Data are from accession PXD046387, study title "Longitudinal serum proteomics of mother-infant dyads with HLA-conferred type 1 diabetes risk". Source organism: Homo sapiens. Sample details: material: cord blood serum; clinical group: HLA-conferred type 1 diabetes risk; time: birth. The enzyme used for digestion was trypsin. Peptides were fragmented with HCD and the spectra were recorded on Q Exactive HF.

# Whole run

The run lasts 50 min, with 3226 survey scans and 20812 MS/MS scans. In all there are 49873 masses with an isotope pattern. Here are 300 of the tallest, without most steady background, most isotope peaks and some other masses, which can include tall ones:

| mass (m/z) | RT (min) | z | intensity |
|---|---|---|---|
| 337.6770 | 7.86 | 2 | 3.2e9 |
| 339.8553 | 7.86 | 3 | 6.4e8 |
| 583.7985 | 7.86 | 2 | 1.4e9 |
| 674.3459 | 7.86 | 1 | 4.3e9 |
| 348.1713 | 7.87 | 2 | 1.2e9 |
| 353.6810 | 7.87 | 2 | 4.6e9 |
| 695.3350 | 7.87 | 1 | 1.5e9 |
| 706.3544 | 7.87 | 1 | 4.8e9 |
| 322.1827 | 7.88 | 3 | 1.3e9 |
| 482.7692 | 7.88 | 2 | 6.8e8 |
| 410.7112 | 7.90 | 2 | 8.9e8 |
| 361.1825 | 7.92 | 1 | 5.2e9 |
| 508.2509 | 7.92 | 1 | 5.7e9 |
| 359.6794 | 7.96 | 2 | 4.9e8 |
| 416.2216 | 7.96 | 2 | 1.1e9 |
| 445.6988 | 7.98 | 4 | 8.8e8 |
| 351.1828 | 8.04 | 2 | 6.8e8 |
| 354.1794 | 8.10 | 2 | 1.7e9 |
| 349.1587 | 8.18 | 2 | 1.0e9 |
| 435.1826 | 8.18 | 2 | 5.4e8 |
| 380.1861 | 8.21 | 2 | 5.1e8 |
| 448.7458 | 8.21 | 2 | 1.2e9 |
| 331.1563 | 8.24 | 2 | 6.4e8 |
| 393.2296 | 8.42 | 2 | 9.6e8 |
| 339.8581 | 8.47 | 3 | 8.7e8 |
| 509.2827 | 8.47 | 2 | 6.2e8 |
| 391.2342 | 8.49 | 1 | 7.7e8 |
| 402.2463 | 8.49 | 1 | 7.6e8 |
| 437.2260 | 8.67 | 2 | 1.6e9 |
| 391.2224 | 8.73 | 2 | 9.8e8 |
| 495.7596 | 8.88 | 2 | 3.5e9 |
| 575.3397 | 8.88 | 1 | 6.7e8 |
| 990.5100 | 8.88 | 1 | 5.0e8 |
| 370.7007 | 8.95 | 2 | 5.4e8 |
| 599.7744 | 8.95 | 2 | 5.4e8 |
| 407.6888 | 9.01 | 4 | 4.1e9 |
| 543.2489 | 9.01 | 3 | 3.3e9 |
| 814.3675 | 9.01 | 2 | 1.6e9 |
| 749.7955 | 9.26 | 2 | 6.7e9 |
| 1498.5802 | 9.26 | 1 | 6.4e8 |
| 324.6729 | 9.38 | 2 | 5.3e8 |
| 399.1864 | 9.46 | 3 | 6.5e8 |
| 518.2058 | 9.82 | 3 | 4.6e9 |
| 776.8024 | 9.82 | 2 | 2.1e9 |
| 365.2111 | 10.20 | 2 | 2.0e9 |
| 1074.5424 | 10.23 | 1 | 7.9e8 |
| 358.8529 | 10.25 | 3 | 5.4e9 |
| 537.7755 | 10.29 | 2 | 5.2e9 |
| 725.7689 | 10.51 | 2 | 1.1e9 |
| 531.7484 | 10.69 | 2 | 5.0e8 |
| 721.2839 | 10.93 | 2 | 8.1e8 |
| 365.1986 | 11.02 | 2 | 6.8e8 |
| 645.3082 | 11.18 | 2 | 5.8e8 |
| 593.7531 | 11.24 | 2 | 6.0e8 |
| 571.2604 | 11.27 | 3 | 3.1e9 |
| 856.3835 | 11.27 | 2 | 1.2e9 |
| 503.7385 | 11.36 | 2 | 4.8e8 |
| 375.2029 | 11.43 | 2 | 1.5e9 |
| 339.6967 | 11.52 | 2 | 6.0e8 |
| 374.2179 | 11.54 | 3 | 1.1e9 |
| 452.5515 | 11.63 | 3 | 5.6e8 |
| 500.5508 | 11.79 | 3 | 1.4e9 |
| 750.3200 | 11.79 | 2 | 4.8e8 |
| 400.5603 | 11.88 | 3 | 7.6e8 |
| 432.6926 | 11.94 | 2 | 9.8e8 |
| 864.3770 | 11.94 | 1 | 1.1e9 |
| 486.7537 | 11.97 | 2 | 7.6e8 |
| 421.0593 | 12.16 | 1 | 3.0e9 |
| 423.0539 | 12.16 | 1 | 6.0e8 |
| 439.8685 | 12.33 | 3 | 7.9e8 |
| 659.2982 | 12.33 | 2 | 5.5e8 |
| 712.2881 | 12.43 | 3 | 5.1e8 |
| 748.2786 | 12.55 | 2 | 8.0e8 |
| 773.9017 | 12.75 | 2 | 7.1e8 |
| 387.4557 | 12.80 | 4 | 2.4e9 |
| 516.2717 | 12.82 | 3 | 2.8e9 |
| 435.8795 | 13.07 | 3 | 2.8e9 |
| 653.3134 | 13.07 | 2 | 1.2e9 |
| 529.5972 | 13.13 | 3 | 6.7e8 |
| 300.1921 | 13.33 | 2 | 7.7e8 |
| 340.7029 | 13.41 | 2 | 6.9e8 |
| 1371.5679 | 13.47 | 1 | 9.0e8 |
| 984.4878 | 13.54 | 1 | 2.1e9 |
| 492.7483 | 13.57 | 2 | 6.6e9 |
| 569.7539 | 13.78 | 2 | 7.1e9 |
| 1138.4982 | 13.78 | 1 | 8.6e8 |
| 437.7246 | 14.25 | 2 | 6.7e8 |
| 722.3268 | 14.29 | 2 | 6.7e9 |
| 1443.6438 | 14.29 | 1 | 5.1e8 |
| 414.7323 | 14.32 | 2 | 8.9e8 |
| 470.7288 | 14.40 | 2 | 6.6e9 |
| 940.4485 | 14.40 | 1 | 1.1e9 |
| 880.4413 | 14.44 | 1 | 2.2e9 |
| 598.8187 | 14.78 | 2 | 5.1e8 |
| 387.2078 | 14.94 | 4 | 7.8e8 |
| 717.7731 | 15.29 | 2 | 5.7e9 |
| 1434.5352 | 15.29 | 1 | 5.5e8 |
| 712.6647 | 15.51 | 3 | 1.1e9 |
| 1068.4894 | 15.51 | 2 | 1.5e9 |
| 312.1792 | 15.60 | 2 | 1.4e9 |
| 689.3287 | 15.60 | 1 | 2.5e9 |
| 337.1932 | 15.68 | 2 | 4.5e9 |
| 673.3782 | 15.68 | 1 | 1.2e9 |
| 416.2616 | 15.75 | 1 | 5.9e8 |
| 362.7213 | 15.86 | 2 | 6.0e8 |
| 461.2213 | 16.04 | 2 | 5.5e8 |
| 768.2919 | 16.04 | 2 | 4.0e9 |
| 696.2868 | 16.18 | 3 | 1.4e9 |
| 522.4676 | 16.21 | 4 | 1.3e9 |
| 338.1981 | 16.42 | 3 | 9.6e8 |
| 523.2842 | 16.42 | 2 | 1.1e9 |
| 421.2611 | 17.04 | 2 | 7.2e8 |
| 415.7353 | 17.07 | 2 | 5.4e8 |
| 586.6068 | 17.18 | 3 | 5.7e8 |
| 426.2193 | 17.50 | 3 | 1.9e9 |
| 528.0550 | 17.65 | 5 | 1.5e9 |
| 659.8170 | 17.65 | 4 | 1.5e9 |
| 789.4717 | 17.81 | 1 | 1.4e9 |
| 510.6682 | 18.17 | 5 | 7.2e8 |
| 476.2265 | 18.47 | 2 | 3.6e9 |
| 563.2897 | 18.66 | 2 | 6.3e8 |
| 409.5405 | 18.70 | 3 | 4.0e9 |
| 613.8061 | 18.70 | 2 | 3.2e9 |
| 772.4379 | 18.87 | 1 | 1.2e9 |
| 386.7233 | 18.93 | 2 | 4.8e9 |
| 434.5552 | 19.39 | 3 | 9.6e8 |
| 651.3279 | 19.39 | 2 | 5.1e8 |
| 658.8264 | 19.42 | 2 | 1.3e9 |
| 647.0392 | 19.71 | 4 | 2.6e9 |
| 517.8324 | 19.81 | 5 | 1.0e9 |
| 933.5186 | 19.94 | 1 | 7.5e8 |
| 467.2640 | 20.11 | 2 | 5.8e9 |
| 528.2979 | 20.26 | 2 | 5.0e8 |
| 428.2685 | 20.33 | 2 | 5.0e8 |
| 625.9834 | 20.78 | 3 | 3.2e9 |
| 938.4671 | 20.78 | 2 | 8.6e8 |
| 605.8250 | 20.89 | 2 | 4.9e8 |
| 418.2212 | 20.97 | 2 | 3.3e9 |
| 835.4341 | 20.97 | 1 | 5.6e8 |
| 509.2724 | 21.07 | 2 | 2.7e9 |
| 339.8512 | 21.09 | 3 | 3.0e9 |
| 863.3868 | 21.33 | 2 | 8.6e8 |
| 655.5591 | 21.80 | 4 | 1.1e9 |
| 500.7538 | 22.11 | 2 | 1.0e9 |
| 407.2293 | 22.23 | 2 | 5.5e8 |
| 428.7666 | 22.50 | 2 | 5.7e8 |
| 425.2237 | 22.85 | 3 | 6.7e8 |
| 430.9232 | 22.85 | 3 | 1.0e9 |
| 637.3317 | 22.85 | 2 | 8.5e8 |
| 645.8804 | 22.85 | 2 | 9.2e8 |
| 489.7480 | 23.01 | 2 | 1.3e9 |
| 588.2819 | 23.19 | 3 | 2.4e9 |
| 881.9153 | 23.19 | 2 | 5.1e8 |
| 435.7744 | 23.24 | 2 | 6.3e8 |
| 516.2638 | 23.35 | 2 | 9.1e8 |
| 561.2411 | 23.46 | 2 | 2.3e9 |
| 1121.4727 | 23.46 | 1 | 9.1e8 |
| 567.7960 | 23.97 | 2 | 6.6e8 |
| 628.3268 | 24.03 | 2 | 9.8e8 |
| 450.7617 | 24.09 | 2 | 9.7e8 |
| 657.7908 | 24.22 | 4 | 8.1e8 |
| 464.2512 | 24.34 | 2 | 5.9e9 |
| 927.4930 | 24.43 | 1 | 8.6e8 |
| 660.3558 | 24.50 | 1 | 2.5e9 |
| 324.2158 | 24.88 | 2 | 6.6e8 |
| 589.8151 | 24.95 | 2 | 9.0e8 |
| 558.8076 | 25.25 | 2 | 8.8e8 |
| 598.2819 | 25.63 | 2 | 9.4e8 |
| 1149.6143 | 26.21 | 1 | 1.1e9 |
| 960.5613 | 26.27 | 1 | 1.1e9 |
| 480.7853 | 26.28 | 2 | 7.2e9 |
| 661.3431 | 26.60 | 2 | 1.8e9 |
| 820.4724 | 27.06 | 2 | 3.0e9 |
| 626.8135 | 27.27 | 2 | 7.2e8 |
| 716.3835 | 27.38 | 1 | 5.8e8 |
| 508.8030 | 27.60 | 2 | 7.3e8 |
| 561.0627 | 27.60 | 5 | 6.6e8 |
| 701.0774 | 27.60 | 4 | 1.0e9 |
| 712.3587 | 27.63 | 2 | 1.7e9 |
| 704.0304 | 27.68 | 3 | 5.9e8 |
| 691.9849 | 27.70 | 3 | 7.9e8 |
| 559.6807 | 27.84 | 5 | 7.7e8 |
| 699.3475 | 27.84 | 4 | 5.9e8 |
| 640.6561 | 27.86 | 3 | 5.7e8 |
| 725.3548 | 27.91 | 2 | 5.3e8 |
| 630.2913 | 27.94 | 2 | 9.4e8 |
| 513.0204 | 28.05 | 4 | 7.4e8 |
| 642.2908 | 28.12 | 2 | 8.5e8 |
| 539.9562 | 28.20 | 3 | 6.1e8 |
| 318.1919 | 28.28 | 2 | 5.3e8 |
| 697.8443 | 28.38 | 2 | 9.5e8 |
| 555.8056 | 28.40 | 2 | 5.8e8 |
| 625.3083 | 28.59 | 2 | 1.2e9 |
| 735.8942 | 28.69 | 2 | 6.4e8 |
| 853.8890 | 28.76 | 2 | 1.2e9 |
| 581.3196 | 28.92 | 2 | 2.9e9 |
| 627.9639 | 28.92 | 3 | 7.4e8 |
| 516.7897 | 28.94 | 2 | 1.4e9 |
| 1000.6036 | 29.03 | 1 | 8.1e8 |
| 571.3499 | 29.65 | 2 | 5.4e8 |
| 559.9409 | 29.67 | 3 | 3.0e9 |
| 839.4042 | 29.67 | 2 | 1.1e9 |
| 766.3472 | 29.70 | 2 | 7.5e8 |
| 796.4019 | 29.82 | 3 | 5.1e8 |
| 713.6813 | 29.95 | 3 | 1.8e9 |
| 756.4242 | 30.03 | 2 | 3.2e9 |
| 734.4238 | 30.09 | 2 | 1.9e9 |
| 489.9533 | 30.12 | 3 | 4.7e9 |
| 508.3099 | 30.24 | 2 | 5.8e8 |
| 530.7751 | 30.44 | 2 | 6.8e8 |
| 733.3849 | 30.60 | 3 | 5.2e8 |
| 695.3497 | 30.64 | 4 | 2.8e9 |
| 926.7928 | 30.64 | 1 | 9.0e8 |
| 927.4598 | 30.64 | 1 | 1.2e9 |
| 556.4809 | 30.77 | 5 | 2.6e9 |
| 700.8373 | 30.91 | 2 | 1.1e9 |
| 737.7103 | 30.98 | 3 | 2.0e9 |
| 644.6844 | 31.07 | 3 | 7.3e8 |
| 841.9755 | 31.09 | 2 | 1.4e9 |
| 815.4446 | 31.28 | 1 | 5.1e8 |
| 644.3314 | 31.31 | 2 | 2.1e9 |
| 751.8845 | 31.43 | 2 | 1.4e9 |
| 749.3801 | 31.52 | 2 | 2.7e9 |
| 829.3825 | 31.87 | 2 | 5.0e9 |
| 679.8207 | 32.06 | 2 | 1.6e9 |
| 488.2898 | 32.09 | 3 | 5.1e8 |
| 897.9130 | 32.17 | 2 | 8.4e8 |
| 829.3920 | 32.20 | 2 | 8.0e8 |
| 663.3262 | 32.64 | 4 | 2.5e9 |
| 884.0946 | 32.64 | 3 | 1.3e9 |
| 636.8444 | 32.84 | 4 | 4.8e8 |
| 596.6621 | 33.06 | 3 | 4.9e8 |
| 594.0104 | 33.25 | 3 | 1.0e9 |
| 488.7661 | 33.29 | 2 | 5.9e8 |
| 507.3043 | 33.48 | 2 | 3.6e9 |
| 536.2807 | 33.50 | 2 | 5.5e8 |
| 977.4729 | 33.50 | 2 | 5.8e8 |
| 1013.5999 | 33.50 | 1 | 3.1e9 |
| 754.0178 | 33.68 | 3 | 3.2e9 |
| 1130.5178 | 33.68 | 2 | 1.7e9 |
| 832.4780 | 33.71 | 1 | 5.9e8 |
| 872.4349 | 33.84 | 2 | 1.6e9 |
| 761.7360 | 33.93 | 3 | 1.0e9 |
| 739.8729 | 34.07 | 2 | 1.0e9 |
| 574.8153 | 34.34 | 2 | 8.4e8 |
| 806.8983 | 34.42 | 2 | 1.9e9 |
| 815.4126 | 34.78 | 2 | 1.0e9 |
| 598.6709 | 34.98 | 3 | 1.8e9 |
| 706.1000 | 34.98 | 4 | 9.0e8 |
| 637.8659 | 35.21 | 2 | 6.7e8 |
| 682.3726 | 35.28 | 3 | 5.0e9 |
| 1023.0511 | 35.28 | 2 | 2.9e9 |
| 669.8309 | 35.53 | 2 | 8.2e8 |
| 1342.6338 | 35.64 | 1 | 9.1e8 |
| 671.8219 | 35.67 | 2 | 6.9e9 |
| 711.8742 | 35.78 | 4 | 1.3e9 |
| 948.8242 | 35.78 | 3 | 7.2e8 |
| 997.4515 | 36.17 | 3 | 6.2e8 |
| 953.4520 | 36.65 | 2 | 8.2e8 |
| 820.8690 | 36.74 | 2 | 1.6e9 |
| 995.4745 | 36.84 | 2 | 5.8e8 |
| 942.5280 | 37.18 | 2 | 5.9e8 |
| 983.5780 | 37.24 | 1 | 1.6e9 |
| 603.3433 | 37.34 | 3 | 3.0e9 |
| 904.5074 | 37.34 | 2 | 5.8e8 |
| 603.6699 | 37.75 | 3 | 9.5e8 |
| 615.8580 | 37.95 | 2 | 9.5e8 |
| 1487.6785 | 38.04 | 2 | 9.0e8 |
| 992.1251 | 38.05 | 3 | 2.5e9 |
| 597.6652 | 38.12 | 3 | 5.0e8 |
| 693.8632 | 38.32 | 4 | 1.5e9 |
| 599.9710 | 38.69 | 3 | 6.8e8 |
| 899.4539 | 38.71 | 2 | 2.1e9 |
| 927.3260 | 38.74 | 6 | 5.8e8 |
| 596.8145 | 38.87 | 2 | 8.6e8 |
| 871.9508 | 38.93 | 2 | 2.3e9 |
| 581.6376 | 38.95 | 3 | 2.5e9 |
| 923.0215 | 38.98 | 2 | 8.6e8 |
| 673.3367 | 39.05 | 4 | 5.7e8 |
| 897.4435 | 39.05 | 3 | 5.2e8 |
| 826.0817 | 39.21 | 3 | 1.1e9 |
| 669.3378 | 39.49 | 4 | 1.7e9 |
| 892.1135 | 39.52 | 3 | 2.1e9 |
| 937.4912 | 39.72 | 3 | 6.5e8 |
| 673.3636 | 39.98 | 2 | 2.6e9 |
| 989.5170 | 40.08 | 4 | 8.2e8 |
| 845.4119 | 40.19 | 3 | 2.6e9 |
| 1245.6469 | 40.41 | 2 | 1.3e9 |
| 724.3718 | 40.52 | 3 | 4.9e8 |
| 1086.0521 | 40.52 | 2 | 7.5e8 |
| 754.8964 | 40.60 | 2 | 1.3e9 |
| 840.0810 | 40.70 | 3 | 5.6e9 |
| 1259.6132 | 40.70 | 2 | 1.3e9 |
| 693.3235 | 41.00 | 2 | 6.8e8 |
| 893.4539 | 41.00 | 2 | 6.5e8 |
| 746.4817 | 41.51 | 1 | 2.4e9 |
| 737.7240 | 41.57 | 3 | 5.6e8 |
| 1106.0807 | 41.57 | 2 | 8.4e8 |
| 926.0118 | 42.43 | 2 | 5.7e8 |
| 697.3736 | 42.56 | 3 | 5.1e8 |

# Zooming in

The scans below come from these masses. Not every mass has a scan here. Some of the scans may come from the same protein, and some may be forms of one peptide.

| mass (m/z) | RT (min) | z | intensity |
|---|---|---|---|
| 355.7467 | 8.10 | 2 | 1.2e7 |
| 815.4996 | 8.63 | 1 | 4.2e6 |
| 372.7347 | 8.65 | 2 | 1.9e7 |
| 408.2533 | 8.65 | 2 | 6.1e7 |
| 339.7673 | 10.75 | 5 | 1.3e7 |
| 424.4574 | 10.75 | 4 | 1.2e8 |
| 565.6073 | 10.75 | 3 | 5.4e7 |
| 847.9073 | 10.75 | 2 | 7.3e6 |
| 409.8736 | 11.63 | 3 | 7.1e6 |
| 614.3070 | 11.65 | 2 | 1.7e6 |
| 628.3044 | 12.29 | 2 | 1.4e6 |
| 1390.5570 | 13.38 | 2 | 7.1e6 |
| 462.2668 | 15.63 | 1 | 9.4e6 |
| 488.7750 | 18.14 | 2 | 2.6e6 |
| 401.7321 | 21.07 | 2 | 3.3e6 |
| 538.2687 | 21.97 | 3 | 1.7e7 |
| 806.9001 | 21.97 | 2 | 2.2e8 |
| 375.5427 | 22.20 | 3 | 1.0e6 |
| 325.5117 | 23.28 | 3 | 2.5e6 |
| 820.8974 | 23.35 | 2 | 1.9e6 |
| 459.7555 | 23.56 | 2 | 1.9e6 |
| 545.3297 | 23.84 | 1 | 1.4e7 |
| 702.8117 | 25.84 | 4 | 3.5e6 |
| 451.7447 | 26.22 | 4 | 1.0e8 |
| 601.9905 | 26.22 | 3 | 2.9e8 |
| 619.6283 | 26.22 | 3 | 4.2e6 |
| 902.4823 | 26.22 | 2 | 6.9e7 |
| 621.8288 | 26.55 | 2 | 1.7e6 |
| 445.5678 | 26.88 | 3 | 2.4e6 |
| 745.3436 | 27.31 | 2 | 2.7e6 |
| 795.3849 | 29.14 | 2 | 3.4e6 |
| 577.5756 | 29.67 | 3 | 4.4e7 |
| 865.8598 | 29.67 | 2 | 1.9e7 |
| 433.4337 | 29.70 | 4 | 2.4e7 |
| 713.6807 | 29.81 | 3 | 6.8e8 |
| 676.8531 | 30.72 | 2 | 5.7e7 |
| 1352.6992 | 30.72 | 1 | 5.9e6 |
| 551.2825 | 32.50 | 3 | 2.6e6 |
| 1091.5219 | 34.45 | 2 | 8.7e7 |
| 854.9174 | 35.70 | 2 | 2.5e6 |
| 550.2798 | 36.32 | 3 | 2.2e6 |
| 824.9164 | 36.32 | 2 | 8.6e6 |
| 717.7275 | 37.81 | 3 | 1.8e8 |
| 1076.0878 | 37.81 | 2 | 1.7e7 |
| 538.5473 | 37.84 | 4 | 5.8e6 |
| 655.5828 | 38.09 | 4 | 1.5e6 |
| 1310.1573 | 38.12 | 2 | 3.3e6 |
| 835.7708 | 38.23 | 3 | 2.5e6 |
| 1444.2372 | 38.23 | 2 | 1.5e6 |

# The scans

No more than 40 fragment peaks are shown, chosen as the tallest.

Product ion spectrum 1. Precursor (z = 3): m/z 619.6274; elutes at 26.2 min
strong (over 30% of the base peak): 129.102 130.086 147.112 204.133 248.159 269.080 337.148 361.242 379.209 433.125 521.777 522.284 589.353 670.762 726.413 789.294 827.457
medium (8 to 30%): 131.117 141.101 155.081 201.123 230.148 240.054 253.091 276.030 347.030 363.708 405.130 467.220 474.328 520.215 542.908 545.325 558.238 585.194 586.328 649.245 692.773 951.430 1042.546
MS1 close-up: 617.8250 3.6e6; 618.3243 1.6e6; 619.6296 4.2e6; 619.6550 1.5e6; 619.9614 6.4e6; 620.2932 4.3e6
Annotated peaks: 147.112 y1, 248.159 y2, 361.242 y3, 474.328 y4, 589.353 y5, 726.413 y6, 363.708 y6++, 827.457 y7, 379.209 b3, 129.102 y1-H2O, 130.086 y1-NH3, 230.148 y2-H2O, 467.220 internal LTHD
Possible peptides:
1. LQHLENELTHDIITK plus an iron(III) ion in place of three protons (+52.911 Da), site not determined [0.90]

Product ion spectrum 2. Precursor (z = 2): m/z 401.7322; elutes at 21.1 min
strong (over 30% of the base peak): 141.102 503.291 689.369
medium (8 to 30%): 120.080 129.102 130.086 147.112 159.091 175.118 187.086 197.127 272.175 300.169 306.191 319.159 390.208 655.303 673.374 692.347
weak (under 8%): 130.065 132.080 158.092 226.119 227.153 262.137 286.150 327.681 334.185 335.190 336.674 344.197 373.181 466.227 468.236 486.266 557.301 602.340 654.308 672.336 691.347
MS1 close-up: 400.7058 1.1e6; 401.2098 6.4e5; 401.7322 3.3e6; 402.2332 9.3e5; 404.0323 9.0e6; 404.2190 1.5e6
Annotated peaks: 175.118 y1, 390.208 y4, 503.291 y5, 689.369 y6, 300.169 b2, 557.301 b5, 158.092 y1-NH3, 286.150 y3-NH3, 373.181 y4-NH3, 486.266 y5-NH3, 672.336 y6-NH3, 336.674 y6-NH3++, 272.175 a2, 159.091 W immonium
Possible peptides:
1. LWLSGAR [0.99]

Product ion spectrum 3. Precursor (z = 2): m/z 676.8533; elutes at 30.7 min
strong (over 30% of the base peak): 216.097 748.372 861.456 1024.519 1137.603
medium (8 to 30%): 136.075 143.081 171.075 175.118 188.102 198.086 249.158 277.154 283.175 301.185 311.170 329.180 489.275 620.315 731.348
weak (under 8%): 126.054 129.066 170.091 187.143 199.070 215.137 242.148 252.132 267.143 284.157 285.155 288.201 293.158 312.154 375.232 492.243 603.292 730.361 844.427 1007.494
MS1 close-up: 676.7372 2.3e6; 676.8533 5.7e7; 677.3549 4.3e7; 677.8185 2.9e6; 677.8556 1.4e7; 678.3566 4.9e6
Annotated peaks: 175.118 y1, 288.201 y2, 375.232 y3, 489.275 y4, 620.315 y5, 748.372 y6, 861.456 y7, 1024.519 y8, 1137.603 y9, 216.097 b2, 329.180 b3, 492.243 b4, 603.292 y5-NH3, 730.361 y6-H2O, 731.348 y6-NH3, 844.427 y7-NH3, 1007.494 y8-NH3, 198.086 b2-H2O, 199.070 b2-NH3, 311.170 b3-H2O, 312.154 b3-NH3, 188.102 a2, 301.185 a3, 187.143 internal TL-CO, 215.137 internal TL, 242.148 internal LQ, 249.158 internal LY-CO, 277.154 internal LY, 136.075 Y immonium
Possible peptides:
1. NTLYLQMNSLR [0.99]

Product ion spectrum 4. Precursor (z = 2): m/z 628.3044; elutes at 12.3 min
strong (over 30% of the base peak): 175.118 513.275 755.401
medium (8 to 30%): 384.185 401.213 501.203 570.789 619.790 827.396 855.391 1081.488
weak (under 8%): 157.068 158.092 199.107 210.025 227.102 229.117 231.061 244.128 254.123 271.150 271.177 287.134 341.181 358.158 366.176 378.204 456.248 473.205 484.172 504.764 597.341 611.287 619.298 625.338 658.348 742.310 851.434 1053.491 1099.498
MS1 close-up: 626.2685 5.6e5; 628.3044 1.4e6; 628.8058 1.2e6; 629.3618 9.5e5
Annotated peaks: 175.118 y1, 401.213 y3, 658.348 y6, 755.401 y7, 378.204 y7++, 513.275 y9++, 570.789 y10++, 231.061 b2, 501.203 b4, 742.310 b7, 855.391 b8, 1081.488 b10, 158.092 y1-NH3, 287.134 y2-NH3, 384.185 y3-NH3, 504.764 y9-NH3++, 484.172 b4-NH3, 473.205 a4, 827.396 a8, 1053.491 a10, 619.298 parent-H2O++, 619.790 parent-NH3++, 199.107 internal PE-CO, 227.102 internal PE, 271.150 internal NR
Possible peptides:
1. DS[Formyl]NRPSGIPER [0.90]

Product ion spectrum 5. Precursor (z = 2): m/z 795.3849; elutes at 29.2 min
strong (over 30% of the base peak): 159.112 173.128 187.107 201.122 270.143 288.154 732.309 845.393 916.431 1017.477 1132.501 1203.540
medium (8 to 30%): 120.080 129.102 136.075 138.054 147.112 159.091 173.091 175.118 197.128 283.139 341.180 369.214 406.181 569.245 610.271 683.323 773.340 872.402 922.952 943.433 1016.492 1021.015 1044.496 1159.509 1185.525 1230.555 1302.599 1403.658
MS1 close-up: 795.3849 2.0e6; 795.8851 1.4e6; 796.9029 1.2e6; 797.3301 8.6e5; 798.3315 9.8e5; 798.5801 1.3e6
Annotated peaks: 175.118 y1, 406.181 y3, 569.245 y4, 732.309 y5, 845.393 y6, 916.431 y7, 1017.477 y8, 1132.501 y9, 136.075 Y immonium
Possible peptides:
1. LKSEDTALYYC[Carbamidomethyl]AR [0.95]

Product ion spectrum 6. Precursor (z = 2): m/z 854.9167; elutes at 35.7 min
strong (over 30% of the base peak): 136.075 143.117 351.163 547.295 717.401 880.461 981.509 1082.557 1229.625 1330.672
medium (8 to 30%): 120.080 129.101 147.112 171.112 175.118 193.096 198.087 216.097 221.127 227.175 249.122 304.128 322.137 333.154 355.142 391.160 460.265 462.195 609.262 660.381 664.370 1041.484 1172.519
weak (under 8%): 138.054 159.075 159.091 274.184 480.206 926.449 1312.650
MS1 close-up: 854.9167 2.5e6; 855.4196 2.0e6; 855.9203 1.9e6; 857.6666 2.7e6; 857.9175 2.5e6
Annotated peaks: none
Possible peptides: none found

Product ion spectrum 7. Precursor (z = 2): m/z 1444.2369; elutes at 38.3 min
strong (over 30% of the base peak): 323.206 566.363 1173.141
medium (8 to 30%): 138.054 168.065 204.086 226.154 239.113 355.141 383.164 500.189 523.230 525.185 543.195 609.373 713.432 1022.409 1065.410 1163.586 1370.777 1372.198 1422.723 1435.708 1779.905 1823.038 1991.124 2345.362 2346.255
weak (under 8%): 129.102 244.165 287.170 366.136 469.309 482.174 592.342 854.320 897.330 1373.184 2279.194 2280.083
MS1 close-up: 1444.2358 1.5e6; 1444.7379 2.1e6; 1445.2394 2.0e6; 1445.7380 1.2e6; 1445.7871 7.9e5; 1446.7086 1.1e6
Annotated peaks: 244.165 y2, 469.309 y4, 566.363 y5, 713.432 y6, 1370.777 y13, 1823.038 y17, 1991.124 y19, 1173.141 y22++, 1372.198 y25++, 383.164 b3, 543.195 b4, 897.330 b7, 1065.410 b9, 129.102 y1-H2O, 226.154 y2-H2O, 525.185 b4-H2O, 1435.708 parent-NH3++, 239.113 internal HT, 323.206 internal PPK, 355.141 internal C[Carbamidomethyl]PP, 523.230 internal PPC[Carbamidomethyl]PA
Possible peptides:
1. [Carbamyl]-THTC[Carbamidomethyl]PPC[Carbamidomethyl]PAPELLGGPSVFLFPPKPK [0.25]

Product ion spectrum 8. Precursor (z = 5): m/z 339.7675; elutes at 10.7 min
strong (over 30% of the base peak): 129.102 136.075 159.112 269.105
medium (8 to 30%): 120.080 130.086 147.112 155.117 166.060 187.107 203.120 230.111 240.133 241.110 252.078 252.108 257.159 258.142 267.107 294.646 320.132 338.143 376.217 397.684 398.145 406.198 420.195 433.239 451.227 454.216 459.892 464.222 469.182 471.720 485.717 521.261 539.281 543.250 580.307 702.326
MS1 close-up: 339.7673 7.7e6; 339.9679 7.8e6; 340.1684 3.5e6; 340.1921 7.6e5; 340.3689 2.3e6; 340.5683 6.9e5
Annotated peaks: 147.112 y1, 376.217 y3, 539.281 y4, 464.222 y7++, 459.892 y11+++, 187.107 b2, 129.102 y1-H2O, 130.086 y1-NH3, 257.159 y2-H2O, 258.142 y2-NH3, 159.112 a2, 320.132 internal HEA-H2O, 338.143 internal HEA, 398.145 internal MHE, 451.227 internal HEAL, 469.182 internal MHEA, 136.075 Y immonium
Possible peptides:
1. SVMHEALHNHYTQK [0.90]

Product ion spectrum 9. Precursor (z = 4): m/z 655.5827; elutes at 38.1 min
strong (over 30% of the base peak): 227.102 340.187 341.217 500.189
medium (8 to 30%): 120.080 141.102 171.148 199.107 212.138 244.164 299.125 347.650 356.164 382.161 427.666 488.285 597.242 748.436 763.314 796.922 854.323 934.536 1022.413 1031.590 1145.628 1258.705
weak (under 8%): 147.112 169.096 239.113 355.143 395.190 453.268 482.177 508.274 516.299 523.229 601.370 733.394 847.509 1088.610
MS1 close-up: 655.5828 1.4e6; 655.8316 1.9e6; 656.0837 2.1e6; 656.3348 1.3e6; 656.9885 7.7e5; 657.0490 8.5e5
Annotated peaks: 147.112 y1, 244.164 y2, 341.217 y3, 488.285 y4, 601.370 y5, 748.436 y6, 847.509 y7, 934.536 y8, 1031.590 y9, 516.299 y9++, 1088.610 y10, 1145.628 y11, 1258.705 y12, 239.113 b2, 500.189 b4, 597.242 b5, 299.125 b5++, 347.650 b6++, 854.323 b7, 427.666 b7++, 1022.413 b9, 482.177 b4-H2O, 141.102 internal PA-CO, 169.096 internal PA, 199.107 internal PE-CO, 227.102 internal PE, 340.187 internal PEL, 355.143 internal C[Carbamidomethyl]PP, 395.190 internal PAPE, 453.268 internal PELL, 508.274 internal PAPEL, 523.229 internal PPC[Carbamidomethyl]PA, 120.080 F immonium
Possible peptides:
1. THTC[Carbamidomethyl]PPC[Carbamidomethyl]PAPELLGGPSVFLFPPK [0.99]

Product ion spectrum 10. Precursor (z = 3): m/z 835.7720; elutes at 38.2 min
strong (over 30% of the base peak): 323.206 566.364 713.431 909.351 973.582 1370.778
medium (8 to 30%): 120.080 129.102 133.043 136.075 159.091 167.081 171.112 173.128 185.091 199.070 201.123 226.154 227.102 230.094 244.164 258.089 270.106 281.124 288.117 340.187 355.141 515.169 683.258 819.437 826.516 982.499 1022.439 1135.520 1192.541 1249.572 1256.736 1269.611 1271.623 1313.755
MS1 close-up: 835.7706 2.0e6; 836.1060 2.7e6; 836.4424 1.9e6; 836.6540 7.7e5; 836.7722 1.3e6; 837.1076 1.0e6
Annotated peaks: 244.164 y2, 566.364 y5, 713.431 y6, 826.516 y7, 973.582 y8, 1256.736 y11, 1313.755 y12, 1370.778 y13, 258.089 b2, 355.141 b3, 515.169 b4, 683.258 b6, 909.351 b8, 1022.439 b9, 1135.520 b10, 1192.541 b11, 1249.572 b12, 129.102 y1-H2O, 226.154 y2-H2O, 133.043 a1, 230.094 a2, 167.081 internal PS-H2O, 171.112 internal LG, 185.091 internal PS, 227.102 internal PE, 323.206 internal PPK, 340.187 internal PEL, 120.080 F immonium
Possible peptides:
1. C[Carbamidomethyl]PPC[Carbamidomethyl]PAPELLGGPSVFLFPPKPK [0.98]

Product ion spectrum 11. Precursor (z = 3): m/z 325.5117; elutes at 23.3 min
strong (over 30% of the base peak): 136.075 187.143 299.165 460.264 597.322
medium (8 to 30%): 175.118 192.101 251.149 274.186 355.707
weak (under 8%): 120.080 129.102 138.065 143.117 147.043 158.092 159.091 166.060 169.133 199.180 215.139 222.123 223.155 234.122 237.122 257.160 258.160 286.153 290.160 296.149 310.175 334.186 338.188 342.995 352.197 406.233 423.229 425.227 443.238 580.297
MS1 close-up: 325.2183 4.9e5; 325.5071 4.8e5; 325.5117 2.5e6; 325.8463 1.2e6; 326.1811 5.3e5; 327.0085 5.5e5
Annotated peaks: 175.118 y1, 274.186 y2, 460.264 y3, 597.322 y4, 299.165 y4++, 355.707 y5++, 406.233 y6++, 158.092 y1-NH3, 257.160 y2-NH3, 443.238 y3-NH3, 222.123 y3-NH3++, 580.297 y4-NH3, 237.122 a2, 187.143 internal TI-CO, 215.139 internal TI, 223.155 internal IH-CO, 251.149 internal IH, 258.160 internal WV-CO, 286.153 internal WV, 334.186 internal TIH-H2O, 352.197 internal TIH, 136.075 Y immonium, 159.091 W immonium
Possible peptides:
1. YTIHWVR [0.99]

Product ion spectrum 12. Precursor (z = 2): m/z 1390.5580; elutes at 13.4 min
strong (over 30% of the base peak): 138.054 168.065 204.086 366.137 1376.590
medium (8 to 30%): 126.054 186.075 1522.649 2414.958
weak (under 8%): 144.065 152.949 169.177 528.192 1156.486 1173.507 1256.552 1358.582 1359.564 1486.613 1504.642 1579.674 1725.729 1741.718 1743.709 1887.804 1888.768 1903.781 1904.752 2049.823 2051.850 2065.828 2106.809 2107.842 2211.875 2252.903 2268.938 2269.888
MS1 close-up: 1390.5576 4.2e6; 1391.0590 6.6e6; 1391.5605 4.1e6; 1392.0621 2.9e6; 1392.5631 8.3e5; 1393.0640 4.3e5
Annotated peaks: none
Possible peptides: unidentified

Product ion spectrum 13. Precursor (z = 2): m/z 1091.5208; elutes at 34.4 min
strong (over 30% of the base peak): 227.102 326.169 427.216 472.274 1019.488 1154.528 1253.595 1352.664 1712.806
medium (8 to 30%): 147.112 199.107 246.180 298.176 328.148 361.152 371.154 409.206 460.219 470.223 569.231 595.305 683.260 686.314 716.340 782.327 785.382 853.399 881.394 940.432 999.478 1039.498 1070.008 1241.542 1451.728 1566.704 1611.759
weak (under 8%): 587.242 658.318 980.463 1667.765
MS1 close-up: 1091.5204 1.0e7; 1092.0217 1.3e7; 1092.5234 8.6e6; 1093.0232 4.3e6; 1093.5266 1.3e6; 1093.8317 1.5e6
Annotated peaks: 147.112 y1, 246.180 y2, 472.274 y4, 716.340 y6, 853.399 y7, 940.432 y8, 1039.498 y9, 1154.528 y10, 1253.595 y11, 1352.664 y12, 1451.728 y13, 1611.759 y14, 1712.806 y15, 1019.488 y18++, 371.154 b3, 470.223 b4, 199.107 internal PE-CO, 227.102 internal PE, 326.169 internal PEV, 361.152 internal VTC[Carbamidomethyl], 427.216 internal PEVT, 460.219 internal VTC[Carbamidomethyl]V, 587.242 internal PEVTC[Carbamidomethyl], 686.314 internal PEVTC[Carbamidomethyl]V
Possible peptides:
1. [Carbamyl]-TPEVTC[Carbamidomethyl]VVVDVSHEDPEVK [0.80]

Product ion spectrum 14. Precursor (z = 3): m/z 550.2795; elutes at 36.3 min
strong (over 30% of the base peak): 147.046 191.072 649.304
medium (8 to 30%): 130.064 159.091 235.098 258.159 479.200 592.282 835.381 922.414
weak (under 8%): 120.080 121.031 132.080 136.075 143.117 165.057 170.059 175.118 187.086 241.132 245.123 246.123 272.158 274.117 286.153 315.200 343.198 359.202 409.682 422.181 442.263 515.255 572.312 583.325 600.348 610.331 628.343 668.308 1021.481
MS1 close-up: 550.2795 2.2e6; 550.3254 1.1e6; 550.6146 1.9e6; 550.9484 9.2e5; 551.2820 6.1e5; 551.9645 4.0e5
Annotated peaks: 175.118 y1, 422.181 y3, 479.200 y4, 592.282 y5, 649.304 y6, 835.381 y7, 922.414 y8, 1021.481 y9, 286.153 b2, 515.255 b5, 628.343 b6, 245.123 y2-NH3, 409.682 y7-NH3++, 610.331 b6-H2O, 258.159 a2, 600.348 a6, 246.123 internal SW-CO, 272.158 internal VAT, 274.117 internal SW, 343.198 internal ATGI, 159.091 W immonium
Possible peptides:
1. WVATGIVSWGIGC[Carbamidomethyl]SR [0.99]

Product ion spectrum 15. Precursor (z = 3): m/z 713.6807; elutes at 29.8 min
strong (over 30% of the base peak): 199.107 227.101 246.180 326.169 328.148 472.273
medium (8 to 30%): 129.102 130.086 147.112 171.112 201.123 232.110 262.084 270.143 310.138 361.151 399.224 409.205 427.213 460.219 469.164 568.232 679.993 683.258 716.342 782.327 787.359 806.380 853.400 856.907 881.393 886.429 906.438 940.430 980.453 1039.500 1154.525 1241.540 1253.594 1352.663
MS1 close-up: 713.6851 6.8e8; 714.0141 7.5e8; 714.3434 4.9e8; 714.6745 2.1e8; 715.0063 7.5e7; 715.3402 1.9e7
Annotated peaks: 147.112 y1, 246.180 y2, 472.273 y4, 716.342 y6, 853.400 y7, 940.430 y8, 1039.500 y9, 1154.525 y10, 1253.594 y11, 1352.663 y12, 806.380 y14++, 856.907 y15++, 906.438 y16++, 679.993 y18+++, 199.107 b2, 328.148 b3, 427.213 b4, 787.359 b7, 886.429 b8, 129.102 y1-H2O, 130.086 y1-NH3, 310.138 b3-H2O, 409.205 b4-H2O, 171.112 a2, 399.224 a4, 201.123 internal VT, 227.101 internal PE, 262.084 internal TC[Carbamidomethyl], 326.169 internal PEV, 361.151 internal VTC[Carbamidomethyl], 460.219 internal VTC[Carbamidomethyl]V, 469.164 internal SHED
Possible peptides:
1. TPEVTC[Carbamidomethyl]VVVDVSHEDPEVK [0.99]

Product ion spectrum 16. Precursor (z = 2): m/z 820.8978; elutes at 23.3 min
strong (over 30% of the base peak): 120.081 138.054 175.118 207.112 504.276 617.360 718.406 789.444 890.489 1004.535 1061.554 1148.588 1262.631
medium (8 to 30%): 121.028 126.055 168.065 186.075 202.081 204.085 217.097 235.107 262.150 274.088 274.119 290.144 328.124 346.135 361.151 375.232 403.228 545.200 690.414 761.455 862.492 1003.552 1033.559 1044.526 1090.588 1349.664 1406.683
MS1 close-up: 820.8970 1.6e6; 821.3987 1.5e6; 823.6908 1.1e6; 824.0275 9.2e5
Annotated peaks: 175.118 y1, 290.144 y2, 403.228 y3, 504.276 y4, 617.360 y5, 718.406 y6, 789.444 y7, 890.489 y8, 1004.535 y9, 1061.554 y10, 1148.588 y11, 1262.631 y12, 1349.664 y13, 1406.683 y14, 235.107 b2, 1044.526 y10-NH3, 217.097 b2-H2O, 274.119 b3-H2O, 361.151 b4-H2O, 207.112 a2, 202.081 internal SN, 346.135 internal SGSN, 120.081 F immonium
Possible peptides:
1. FSGSNSGNTATLTIS[Formyl]R [0.65]
2. FSGSNSGNTATLT[Formyl]ISR [0.25]

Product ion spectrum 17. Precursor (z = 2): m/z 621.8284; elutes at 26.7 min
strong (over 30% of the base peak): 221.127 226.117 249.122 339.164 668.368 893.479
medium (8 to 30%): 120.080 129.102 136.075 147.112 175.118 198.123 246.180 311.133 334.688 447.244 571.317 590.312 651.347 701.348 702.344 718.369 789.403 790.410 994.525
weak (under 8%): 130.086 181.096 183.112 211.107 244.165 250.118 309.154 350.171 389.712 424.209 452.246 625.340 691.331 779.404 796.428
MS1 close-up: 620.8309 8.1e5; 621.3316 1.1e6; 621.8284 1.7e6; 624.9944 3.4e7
Annotated peaks: 175.118 y1, 571.317 y5, 668.368 y6, 334.688 y6++, 796.428 y7, 893.479 y8, 447.244 y8++, 994.525 y9, 249.122 b2, 350.171 b3, 651.347 y6-NH3, 779.404 y7-NH3, 389.712 y7-H2O++, 221.127 a2, 198.123 internal PQ-CO, 226.117 internal PQ, 120.080 F immonium
Possible peptides:
1. TFTPQPPGLER [0.99]

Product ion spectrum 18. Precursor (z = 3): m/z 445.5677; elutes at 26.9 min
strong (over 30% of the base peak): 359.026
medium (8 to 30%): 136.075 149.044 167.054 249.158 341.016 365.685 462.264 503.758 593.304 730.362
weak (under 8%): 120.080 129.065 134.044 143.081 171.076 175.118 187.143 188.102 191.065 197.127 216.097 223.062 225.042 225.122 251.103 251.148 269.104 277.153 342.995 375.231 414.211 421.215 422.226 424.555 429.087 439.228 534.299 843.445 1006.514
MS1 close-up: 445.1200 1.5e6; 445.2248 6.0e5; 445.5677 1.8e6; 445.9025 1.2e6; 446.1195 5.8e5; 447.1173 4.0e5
Annotated peaks: 175.118 y1, 730.362 y6, 365.685 y6++, 843.445 y7, 422.226 y7++, 1006.514 y8, 503.758 y8++, 216.097 b2, 188.102 a2, 136.075 Y immonium
Possible peptides:
1. NTLYLQMNS[Dehydrated]LR [0.25]

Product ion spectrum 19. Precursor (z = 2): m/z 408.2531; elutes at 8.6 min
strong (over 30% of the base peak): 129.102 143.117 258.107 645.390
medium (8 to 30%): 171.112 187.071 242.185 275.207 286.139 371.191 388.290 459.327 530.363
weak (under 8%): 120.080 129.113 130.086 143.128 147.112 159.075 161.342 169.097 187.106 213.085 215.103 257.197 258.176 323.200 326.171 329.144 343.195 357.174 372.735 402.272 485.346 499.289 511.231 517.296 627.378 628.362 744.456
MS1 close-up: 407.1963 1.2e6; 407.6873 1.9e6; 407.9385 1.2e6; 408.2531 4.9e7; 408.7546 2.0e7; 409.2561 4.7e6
Annotated peaks: 147.112 y1, 275.207 y2, 388.290 y3, 459.327 y4, 530.363 y5, 645.390 y6, 323.200 y6++, 744.456 y7, 372.735 y7++, 171.112 b2, 286.139 b3, 357.174 b4, 129.102 y1-H2O, 130.086 y1-NH3, 257.197 y2-H2O, 627.378 y6-H2O, 628.362 y6-NH3, 143.117 a2, 159.075 internal DA-CO, 187.071 internal DA, 187.106 internal VD-CO, 215.103 internal VD, 242.185 internal LK, 258.107 internal DAA, 371.191 internal DAAL
Possible peptides:
1. AVDAALKK [0.99]

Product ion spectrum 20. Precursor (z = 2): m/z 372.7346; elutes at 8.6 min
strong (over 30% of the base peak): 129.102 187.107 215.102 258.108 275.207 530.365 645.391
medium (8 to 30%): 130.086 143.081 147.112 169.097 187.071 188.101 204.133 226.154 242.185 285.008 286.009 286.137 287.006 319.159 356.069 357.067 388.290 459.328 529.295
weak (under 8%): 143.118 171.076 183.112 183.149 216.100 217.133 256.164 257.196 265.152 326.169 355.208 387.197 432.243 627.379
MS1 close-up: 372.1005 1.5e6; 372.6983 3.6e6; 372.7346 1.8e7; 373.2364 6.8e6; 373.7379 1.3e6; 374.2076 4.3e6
Relative to scan 19, the neutral mass is about 71.04 Da lighter. The two peak together, so the shorter may have broken off the longer in the ion source. The peaks in common include that scan's y1, y2, y3, y4, y5 and y6. Shifted by that mass: scan 19's b3 to 215.102 (b2 here), b4 to 286.137 (b3 here).
Annotated peaks: 147.112 y1, 275.207 y2, 388.290 y3, 459.328 y4, 530.365 y5, 645.391 y6, 215.102 b2, 286.137 b3, 129.102 y1-H2O, 130.086 y1-NH3, 257.196 y2-H2O, 627.379 y6-H2O, 187.107 a2, 143.081 internal AA, 187.071 internal DA, 242.185 internal LK, 256.164 internal AAL, 258.108 internal DAA
Possible peptides:
1. VDAALKK [0.99]

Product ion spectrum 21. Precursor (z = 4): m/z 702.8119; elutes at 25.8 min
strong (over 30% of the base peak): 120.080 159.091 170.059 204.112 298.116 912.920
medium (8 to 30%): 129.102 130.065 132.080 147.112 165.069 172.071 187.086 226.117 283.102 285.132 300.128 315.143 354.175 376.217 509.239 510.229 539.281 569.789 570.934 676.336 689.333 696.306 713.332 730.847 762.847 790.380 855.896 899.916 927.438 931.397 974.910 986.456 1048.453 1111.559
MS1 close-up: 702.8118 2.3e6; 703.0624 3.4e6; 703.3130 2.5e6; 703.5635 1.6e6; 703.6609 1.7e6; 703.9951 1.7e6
Against scan 8, the neutral mass is about 1113.42 Da heavier. Shared peaks include that scan's y1, y3 and y4.
Annotated peaks: 147.112 y1, 376.217 y3, 539.281 y4, 676.336 y5, 226.117 y5+++, 790.380 y6, 927.438 y7, 1111.559 y9, 689.333 y11++, 762.847 y12++, 855.896 y14++, 570.934 y14+++, 931.397 y15++, 974.910 y16++, 1048.453 y17++, 315.143 b2, 713.332 b6, 129.102 y1-H2O, 730.847 y12-CH4SO++, 298.116 b2-NH3, 696.306 b6-NH3, 172.071 internal GN, 300.128 internal QGN, 120.080 F immonium, 159.091 W immonium
Possible peptides:
1. WQQGNVFSC[Trioxidation]SVM[Oxidation]HEALHNHYTQK [0.90]

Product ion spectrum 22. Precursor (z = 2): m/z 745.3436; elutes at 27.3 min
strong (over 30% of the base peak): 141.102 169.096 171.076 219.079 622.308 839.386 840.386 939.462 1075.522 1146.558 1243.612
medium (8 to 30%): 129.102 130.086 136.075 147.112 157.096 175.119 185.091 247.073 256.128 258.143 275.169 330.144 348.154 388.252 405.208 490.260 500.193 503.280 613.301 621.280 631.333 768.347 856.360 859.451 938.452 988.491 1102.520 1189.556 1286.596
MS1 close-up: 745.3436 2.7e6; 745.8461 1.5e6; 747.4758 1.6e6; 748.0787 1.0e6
Annotated peaks: 147.112 y1, 275.169 y2, 388.252 y3, 503.280 y4, 631.333 y5, 859.451 y7, 988.491 y8, 1075.522 y9, 1146.558 y10, 1243.612 y11, 622.308 y11++, 247.073 b2, 129.102 y1-H2O, 130.086 y1-NH3, 258.143 y2-NH3, 613.301 y11-H2O++, 219.079 a2, 141.102 internal PA-CO, 169.096 internal PA, 256.128 internal PAS, 500.193 internal PASED
Possible peptides:
1. DMPASEDLQDLQK [0.99]

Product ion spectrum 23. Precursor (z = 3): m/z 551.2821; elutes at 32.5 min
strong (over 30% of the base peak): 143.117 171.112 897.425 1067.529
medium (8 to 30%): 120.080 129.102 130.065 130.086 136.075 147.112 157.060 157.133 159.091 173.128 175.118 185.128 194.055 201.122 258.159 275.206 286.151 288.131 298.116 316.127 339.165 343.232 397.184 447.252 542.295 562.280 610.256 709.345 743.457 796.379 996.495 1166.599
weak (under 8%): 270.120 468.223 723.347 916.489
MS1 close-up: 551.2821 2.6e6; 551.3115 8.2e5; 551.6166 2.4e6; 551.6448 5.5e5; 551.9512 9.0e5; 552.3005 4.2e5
Annotated peaks: none
Possible peptides: no peptide assigned

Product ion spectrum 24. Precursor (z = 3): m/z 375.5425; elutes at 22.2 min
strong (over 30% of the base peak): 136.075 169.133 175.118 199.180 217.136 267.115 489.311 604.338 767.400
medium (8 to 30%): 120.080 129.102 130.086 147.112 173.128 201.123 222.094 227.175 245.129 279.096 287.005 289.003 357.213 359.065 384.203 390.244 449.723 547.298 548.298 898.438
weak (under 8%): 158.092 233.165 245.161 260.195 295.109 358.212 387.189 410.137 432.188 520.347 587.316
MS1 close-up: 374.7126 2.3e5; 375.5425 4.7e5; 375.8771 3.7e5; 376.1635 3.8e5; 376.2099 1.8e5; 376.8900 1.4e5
Annotated peaks: 175.118 y1, 390.244 y3, 489.311 y4, 245.161 y4++, 604.338 y5, 767.400 y6, 384.203 y6++, 245.129 b2, 358.212 b3, 158.092 y1-NH3, 587.316 y5-NH3, 217.136 a2, 279.096 internal YD, 136.075 Y immonium
Possible peptides:
1. LMIYDVSKR [0.99]

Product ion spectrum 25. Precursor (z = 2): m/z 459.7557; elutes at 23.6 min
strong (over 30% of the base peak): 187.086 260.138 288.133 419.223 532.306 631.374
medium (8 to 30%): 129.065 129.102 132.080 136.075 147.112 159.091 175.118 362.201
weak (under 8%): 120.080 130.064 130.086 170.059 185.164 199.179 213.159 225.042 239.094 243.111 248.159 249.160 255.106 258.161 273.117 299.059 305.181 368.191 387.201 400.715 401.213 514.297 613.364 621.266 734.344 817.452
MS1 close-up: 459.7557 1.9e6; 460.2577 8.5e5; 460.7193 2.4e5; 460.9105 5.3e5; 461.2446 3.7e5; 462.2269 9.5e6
Annotated peaks: 147.112 y1, 631.374 y6, 288.133 b2, 401.213 b3, 514.297 b4, 129.102 y1-H2O, 130.086 y1-NH3, 387.201 y4-H2O, 613.364 y6-H2O, 260.138 a2, 159.091 W immonium
Possible peptides:
1. WTLLNGSK [0.90]

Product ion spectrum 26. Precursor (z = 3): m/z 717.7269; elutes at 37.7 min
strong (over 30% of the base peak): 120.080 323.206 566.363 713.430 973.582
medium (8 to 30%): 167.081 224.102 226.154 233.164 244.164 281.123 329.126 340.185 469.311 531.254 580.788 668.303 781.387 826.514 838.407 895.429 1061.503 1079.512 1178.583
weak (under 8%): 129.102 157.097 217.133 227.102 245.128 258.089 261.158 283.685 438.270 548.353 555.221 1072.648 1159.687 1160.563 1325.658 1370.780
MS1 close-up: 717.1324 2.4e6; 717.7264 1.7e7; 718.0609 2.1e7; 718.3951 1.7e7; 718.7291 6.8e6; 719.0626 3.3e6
Against scan 10, the neutral mass is about 354.14 Da lighter. Recurring here: that scan's b2, y2, y5, y6, y7, y8 and y13. Shifted by that mass: that scan's b6 to 329.126 (b3 here), b8 to 555.221 (b5 here), b9 to 668.303 (b6 here), b10 to 781.387 (b7 here), b11 to 838.407 (b8 here).
Annotated peaks: 244.164 y2, 469.311 y4, 566.363 y5, 283.685 y5++, 713.430 y6, 826.514 y7, 973.582 y8, 1072.648 y9, 1159.687 y10, 1370.780 y13, 258.089 b2, 329.126 b3, 555.221 b5, 668.303 b6, 781.387 b7, 838.407 b8, 895.429 b9, 1079.512 b11, 1178.583 b12, 1325.658 b13, 129.102 y1-H2O, 226.154 y2-H2O, 1061.503 b11-H2O, 1160.563 b12-H2O, 217.133 internal FP-CO, 227.102 internal PE, 233.164 internal FL-CO, 245.128 internal FP, 261.158 internal FL, 323.206 internal PPK, 340.185 internal PEL, 120.080 F immonium
Possible peptides:
1. C[Carbamidomethyl]PAPELLGGPSVFLFPPKPK [0.95]

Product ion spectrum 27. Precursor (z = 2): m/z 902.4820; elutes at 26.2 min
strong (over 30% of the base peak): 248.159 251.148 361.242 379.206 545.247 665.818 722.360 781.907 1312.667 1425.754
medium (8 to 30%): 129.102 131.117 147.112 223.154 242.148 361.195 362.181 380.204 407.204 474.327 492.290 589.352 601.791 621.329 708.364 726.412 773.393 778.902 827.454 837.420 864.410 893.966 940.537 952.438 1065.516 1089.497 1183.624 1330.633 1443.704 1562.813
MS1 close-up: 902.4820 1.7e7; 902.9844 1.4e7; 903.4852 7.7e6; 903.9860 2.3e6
Against scan 1, the neutral mass is about 52.91 Da lighter. Shared peaks include scan 1's b3, y1, y2, y3, y4, y5, y6 and y7.
Annotated peaks: 147.112 y1, 248.159 y2, 361.242 y3, 474.327 y4, 589.352 y5, 726.412 y6, 827.454 y7, 940.537 y8, 1183.624 y10, 1312.667 y11, 1425.754 y12, 1562.813 y13, 781.907 y13++, 242.148 b2, 379.206 b3, 492.290 b4, 621.329 b5, 864.410 b7, 1330.633 b11, 665.818 b11++, 1443.704 b12, 722.360 b12++, 778.902 b13++, 129.102 y1-H2O, 773.393 y13-NH3++, 837.420 y14-NH3++, 361.195 b3-H2O, 362.181 b3-NH3, 893.966 parent-NH3++, 223.154 internal HL-CO, 251.148 internal HL
Possible peptides:
1. LQHLENELTHDIITK [0.99]

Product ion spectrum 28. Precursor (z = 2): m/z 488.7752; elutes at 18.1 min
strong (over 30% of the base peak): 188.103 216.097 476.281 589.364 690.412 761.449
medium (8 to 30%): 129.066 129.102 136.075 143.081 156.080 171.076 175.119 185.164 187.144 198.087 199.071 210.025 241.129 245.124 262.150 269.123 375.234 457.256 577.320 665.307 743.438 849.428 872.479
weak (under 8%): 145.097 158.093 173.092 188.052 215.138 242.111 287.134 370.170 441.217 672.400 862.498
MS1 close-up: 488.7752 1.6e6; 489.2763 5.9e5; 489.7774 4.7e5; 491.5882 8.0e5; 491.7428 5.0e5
Annotated peaks: 175.119 y1, 262.150 y2, 375.234 y3, 476.281 y4, 589.364 y5, 690.412 y6, 761.449 y7, 862.498 y8, 216.097 b2, 287.134 b3, 158.093 y1-NH3, 245.124 y2-NH3, 672.400 y6-H2O, 743.438 y7-H2O, 198.087 b2-H2O, 199.071 b2-NH3, 269.123 b3-H2O, 370.170 b4-H2O, 188.103 a2, 145.097 internal TA-CO, 173.092 internal TA, 187.144 internal TL-CO, 215.138 internal TL
Possible peptides:
1. NTATLTISR [0.99]

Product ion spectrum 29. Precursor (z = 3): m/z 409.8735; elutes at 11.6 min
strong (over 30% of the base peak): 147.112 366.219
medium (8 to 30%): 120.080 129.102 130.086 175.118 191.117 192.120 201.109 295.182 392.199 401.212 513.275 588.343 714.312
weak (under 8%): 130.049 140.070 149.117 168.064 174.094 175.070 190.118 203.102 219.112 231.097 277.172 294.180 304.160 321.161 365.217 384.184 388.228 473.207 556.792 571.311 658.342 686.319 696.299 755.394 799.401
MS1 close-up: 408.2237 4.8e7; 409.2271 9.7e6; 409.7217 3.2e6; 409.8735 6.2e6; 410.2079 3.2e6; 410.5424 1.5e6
Relative to scan 4, this peptide measures about 28.00 Da lighter. Recurring here: scan 4's y1, y3, y6, y7 and y9++. Moved by the same mass, divided by the ion's charge: that scan's b4 to 473.207, b7 to 714.312, y10++ to 556.792.
Annotated peaks: 175.118 y1, 304.160 y2, 401.212 y3, 201.109 y3++, 571.311 y5, 658.342 y6, 755.394 y7, 513.275 y9++, 556.792 y10++, 473.207 b4, 714.312 b7, 384.184 y3-NH3, 321.161 y6-NH3++, 696.299 b7-H2O, 175.070 a2, 686.319 a7
Possible peptides:
1. DSNRPSGIPER [0.99]

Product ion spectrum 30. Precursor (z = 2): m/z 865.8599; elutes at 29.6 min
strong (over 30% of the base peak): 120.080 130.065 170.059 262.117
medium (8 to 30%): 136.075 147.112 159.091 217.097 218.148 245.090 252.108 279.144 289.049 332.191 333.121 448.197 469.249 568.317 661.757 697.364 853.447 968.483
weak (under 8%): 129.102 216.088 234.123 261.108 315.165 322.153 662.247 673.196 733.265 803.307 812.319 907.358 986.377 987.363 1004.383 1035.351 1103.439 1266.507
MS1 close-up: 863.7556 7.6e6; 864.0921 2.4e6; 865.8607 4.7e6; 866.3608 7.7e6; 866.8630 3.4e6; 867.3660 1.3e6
Annotated peaks: 147.112 y1, 218.148 y2, 332.191 y3, 469.249 y4, 568.317 y5, 697.364 y6, 853.447 y8, 262.117 b2, 448.197 b3, 129.102 y1-H2O, 315.165 y3-NH3, 245.090 b2-NH3, 234.123 a2, 252.108 internal HN, 120.080 F immonium, 136.075 Y immonium, 159.091 W immonium
Possible peptides:
1. FNWYVDGVEVHNAK, carrying an iron(III) ion in place of three protons (+52.911 Da) at an undetermined site [0.90]

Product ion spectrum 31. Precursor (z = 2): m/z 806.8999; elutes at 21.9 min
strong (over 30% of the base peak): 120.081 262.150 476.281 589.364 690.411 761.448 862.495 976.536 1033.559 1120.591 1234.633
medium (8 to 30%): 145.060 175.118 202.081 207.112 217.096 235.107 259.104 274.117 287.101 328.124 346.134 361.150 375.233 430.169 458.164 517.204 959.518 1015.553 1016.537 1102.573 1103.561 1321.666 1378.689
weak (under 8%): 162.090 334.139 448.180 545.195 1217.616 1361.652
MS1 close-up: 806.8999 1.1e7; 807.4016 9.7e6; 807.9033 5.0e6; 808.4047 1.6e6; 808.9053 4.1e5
Compared with scan 28, the neutral mass is about 636.25 Da heavier. Shared peaks include scan 28's y1, y2, y3, y4, y5, y6, y7 and y8.
Annotated peaks: 175.118 y1, 262.150 y2, 375.233 y3, 476.281 y4, 589.364 y5, 690.411 y6, 761.448 y7, 862.495 y8, 976.536 y9, 1033.559 y10, 1120.591 y11, 1234.633 y12, 1321.666 y13, 1378.689 y14, 235.107 b2, 959.518 y9-NH3, 1015.553 y10-H2O, 1016.537 y10-NH3, 1102.573 y11-H2O, 1103.561 y11-NH3, 1217.616 y12-NH3, 1361.652 y14-NH3, 217.096 b2-H2O, 274.117 b3-H2O, 361.150 b4-H2O, 207.112 a2, 145.060 internal SG, 202.081 internal SN, 259.104 internal GSN, 346.134 internal SGSN, 120.081 F immonium
Possible peptides:
1. FSGSNSGNTATLTISR [0.99]

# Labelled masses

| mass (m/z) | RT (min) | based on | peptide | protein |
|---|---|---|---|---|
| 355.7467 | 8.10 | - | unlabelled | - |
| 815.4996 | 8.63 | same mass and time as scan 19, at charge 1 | AVDAALKK | KNG1 |
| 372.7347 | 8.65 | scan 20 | VDAALKK | KNG1 |
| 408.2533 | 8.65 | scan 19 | AVDAALKK | KNG1 |
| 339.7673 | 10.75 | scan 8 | SVMHEALHNHYTQK | Immunoglobulin gamma-1 heavy chain (P0DOX5) (or a close relative) |
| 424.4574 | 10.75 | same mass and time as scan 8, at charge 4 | SVMHEALHNHYTQK | Immunoglobulin gamma-1 heavy chain (P0DOX5) (or a close relative) |
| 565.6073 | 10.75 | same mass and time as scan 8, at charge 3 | SVMHEALHNHYTQK | Immunoglobulin gamma-1 heavy chain (P0DOX5) (or a close relative) |
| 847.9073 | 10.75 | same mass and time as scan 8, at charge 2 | SVMHEALHNHYTQK | Immunoglobulin gamma-1 heavy chain (P0DOX5) (or a close relative) |
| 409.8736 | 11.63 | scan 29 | DSNRPSGIPER | IGLV3-9 (or a close relative) |
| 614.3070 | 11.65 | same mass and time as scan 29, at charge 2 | DSNRPSGIPER | IGLV3-9 (or a close relative) |
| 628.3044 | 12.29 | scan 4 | DS[Formyl]NRPSGIPER | IGLV3-9 (or a close relative) |
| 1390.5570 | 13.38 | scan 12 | unlabelled | - |
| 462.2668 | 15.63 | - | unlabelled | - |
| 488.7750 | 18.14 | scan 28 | NTATLTISR | IGLV3-9 (or a close relative) |
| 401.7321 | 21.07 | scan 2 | LWLSGAR | IGKV1-33 |
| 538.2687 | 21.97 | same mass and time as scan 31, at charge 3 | FSGSNSGNTATLTISR | IGLV3-9 (or a close relative) |
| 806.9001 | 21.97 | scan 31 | FSGSNSGNTATLTISR | IGLV3-9 (or a close relative) |
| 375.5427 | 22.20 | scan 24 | LMIYDVSKR | IGLV2-11 |
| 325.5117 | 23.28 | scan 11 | YTIHWVR | Immunoglobulin gamma-1 heavy chain (P0DOX5) |
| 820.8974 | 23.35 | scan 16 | FSGSNSGNTATLTIS[Formyl]R (site uncertain) | IGLV3-9 (or a close relative) |
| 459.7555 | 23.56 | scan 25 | WTLLNGSK | SELENOP |
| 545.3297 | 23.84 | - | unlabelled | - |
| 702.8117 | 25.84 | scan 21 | WQQGNVFSC[Trioxidation]SVM[Oxidation]HEALHNHYTQK | Immunoglobulin gamma-1 heavy chain (P0DOX5) (or a close relative) |
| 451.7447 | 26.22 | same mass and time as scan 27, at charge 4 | LQHLENELTHDIITK | SERPINA1 |
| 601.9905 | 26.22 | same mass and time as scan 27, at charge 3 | LQHLENELTHDIITK | SERPINA1 |
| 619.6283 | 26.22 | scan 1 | LQHLENELTHDIITK, carrying an iron(III) ion in place of three protons (+52.911 Da) at an undetermined site | SERPINA1 |
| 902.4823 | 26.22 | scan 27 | LQHLENELTHDIITK | SERPINA1 |
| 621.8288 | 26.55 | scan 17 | TFTPQPPGLER | IGFALS |
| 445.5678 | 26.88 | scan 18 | NTLYLQMNS[Dehydrated]LR (only a guess) | IGHV3-30-5 (or a close relative), if the peptide is right |
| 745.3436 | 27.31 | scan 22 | DMPASEDLQDLQK | SELENOP |
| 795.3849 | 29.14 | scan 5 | LKSEDTALYYC[Carbamidomethyl]AR | - |
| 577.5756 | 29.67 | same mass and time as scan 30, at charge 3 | FNWYVDGVEVHNAK, carrying an iron(III) ion in place of three protons (+52.911 Da) at an undetermined site | Immunoglobulin gamma-1 heavy chain (P0DOX5) (or a close relative) |
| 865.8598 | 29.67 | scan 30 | FNWYVDGVEVHNAK + an iron(III) ion in place of three protons (+52.911 Da) (site open) | Immunoglobulin gamma-1 heavy chain (P0DOX5) (or a close relative) |
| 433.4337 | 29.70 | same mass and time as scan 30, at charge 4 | FNWYVDGVEVHNAK, carrying an iron(III) ion in place of three protons (+52.911 Da) at an undetermined site | Immunoglobulin gamma-1 heavy chain (P0DOX5) (or a close relative) |
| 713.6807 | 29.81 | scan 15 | TPEVTC[Carbamidomethyl]VVVDVSHEDPEVK | Immunoglobulin gamma-1 heavy chain (P0DOX5) (or a close relative) |
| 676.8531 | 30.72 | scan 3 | NTLYLQMNSLR | IGHV3-30-5 (or a close relative) |
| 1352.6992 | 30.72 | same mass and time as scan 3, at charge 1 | NTLYLQMNSLR | IGHV3-30-5 (or a close relative) |
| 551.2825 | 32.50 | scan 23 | unlabelled | - |
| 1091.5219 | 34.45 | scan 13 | [Carbamyl]-TPEVTC[Carbamidomethyl]VVVDVSHEDPEVK (uncertain) | Immunoglobulin gamma-1 heavy chain (P0DOX5) (or a close relative), if the peptide is right |
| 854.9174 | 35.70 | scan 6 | unlabelled | - |
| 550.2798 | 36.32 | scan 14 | WVATGIVSWGIGC[Carbamidomethyl]SR | C1R |
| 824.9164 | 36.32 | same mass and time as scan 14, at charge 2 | WVATGIVSWGIGC[Carbamidomethyl]SR | C1R |
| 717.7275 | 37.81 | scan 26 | C[Carbamidomethyl]PAPELLGGPSVFLFPPKPK | Immunoglobulin gamma-1 heavy chain (P0DOX5) (or a close relative) |
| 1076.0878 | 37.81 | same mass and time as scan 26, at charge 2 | C[Carbamidomethyl]PAPELLGGPSVFLFPPKPK | Immunoglobulin gamma-1 heavy chain (P0DOX5) (or a close relative) |
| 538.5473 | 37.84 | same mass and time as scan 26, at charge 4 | C[Carbamidomethyl]PAPELLGGPSVFLFPPKPK | Immunoglobulin gamma-1 heavy chain (P0DOX5) (or a close relative) |
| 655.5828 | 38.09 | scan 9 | THTC[Carbamidomethyl]PPC[Carbamidomethyl]PAPELLGGPSVFLFPPK | Immunoglobulin gamma-1 heavy chain (P0DOX5) (or a close relative) |
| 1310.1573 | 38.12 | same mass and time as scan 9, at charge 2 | THTC[Carbamidomethyl]PPC[Carbamidomethyl]PAPELLGGPSVFLFPPK | Immunoglobulin gamma-1 heavy chain (P0DOX5) (or a close relative) |
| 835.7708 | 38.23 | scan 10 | C[Carbamidomethyl]PPC[Carbamidomethyl]PAPELLGGPSVFLFPPKPK | Immunoglobulin gamma-1 heavy chain (P0DOX5) (or a close relative) |
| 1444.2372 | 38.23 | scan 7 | [Carbamyl]-THTC[Carbamidomethyl]PPC[Carbamidomethyl]PAPELLGGPSVFLFPPKPK (only a guess) | Immunoglobulin gamma-1 heavy chain (P0DOX5) (or a close relative), if the peptide is right |

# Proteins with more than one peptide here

- Scans 4, 16, 28, 29 and 31: 3 peptides of Immunoglobulin lambda variable 3-9 (IGLV3-9, A0A075B6K5). These scans cover residues 69-95 of its 115 residues. Each could also come from a close relative.
- Scans 8, 9, 10, 11, 15, 21, 26 and 30: 8 peptides of Immunoglobulin gamma-1 heavy chain (P0DOX5). These scans cover residues 32-38, 225-250, 258-290 and 419-441 of its 449 residues. 7 of the peptides could also come from a close relative. Scans 7 and 13 may belong here too.
- Scans 19 and 20: 2 peptides of Kininogen-1 (KNG1, P01042). These scans cover residues 36-43 of its 644 residues.
- Scans 22 and 25: 2 peptides of Selenoprotein P (SELENOP, P49908). These scans cover residues 124-131 and 262-274 of its 381 residues.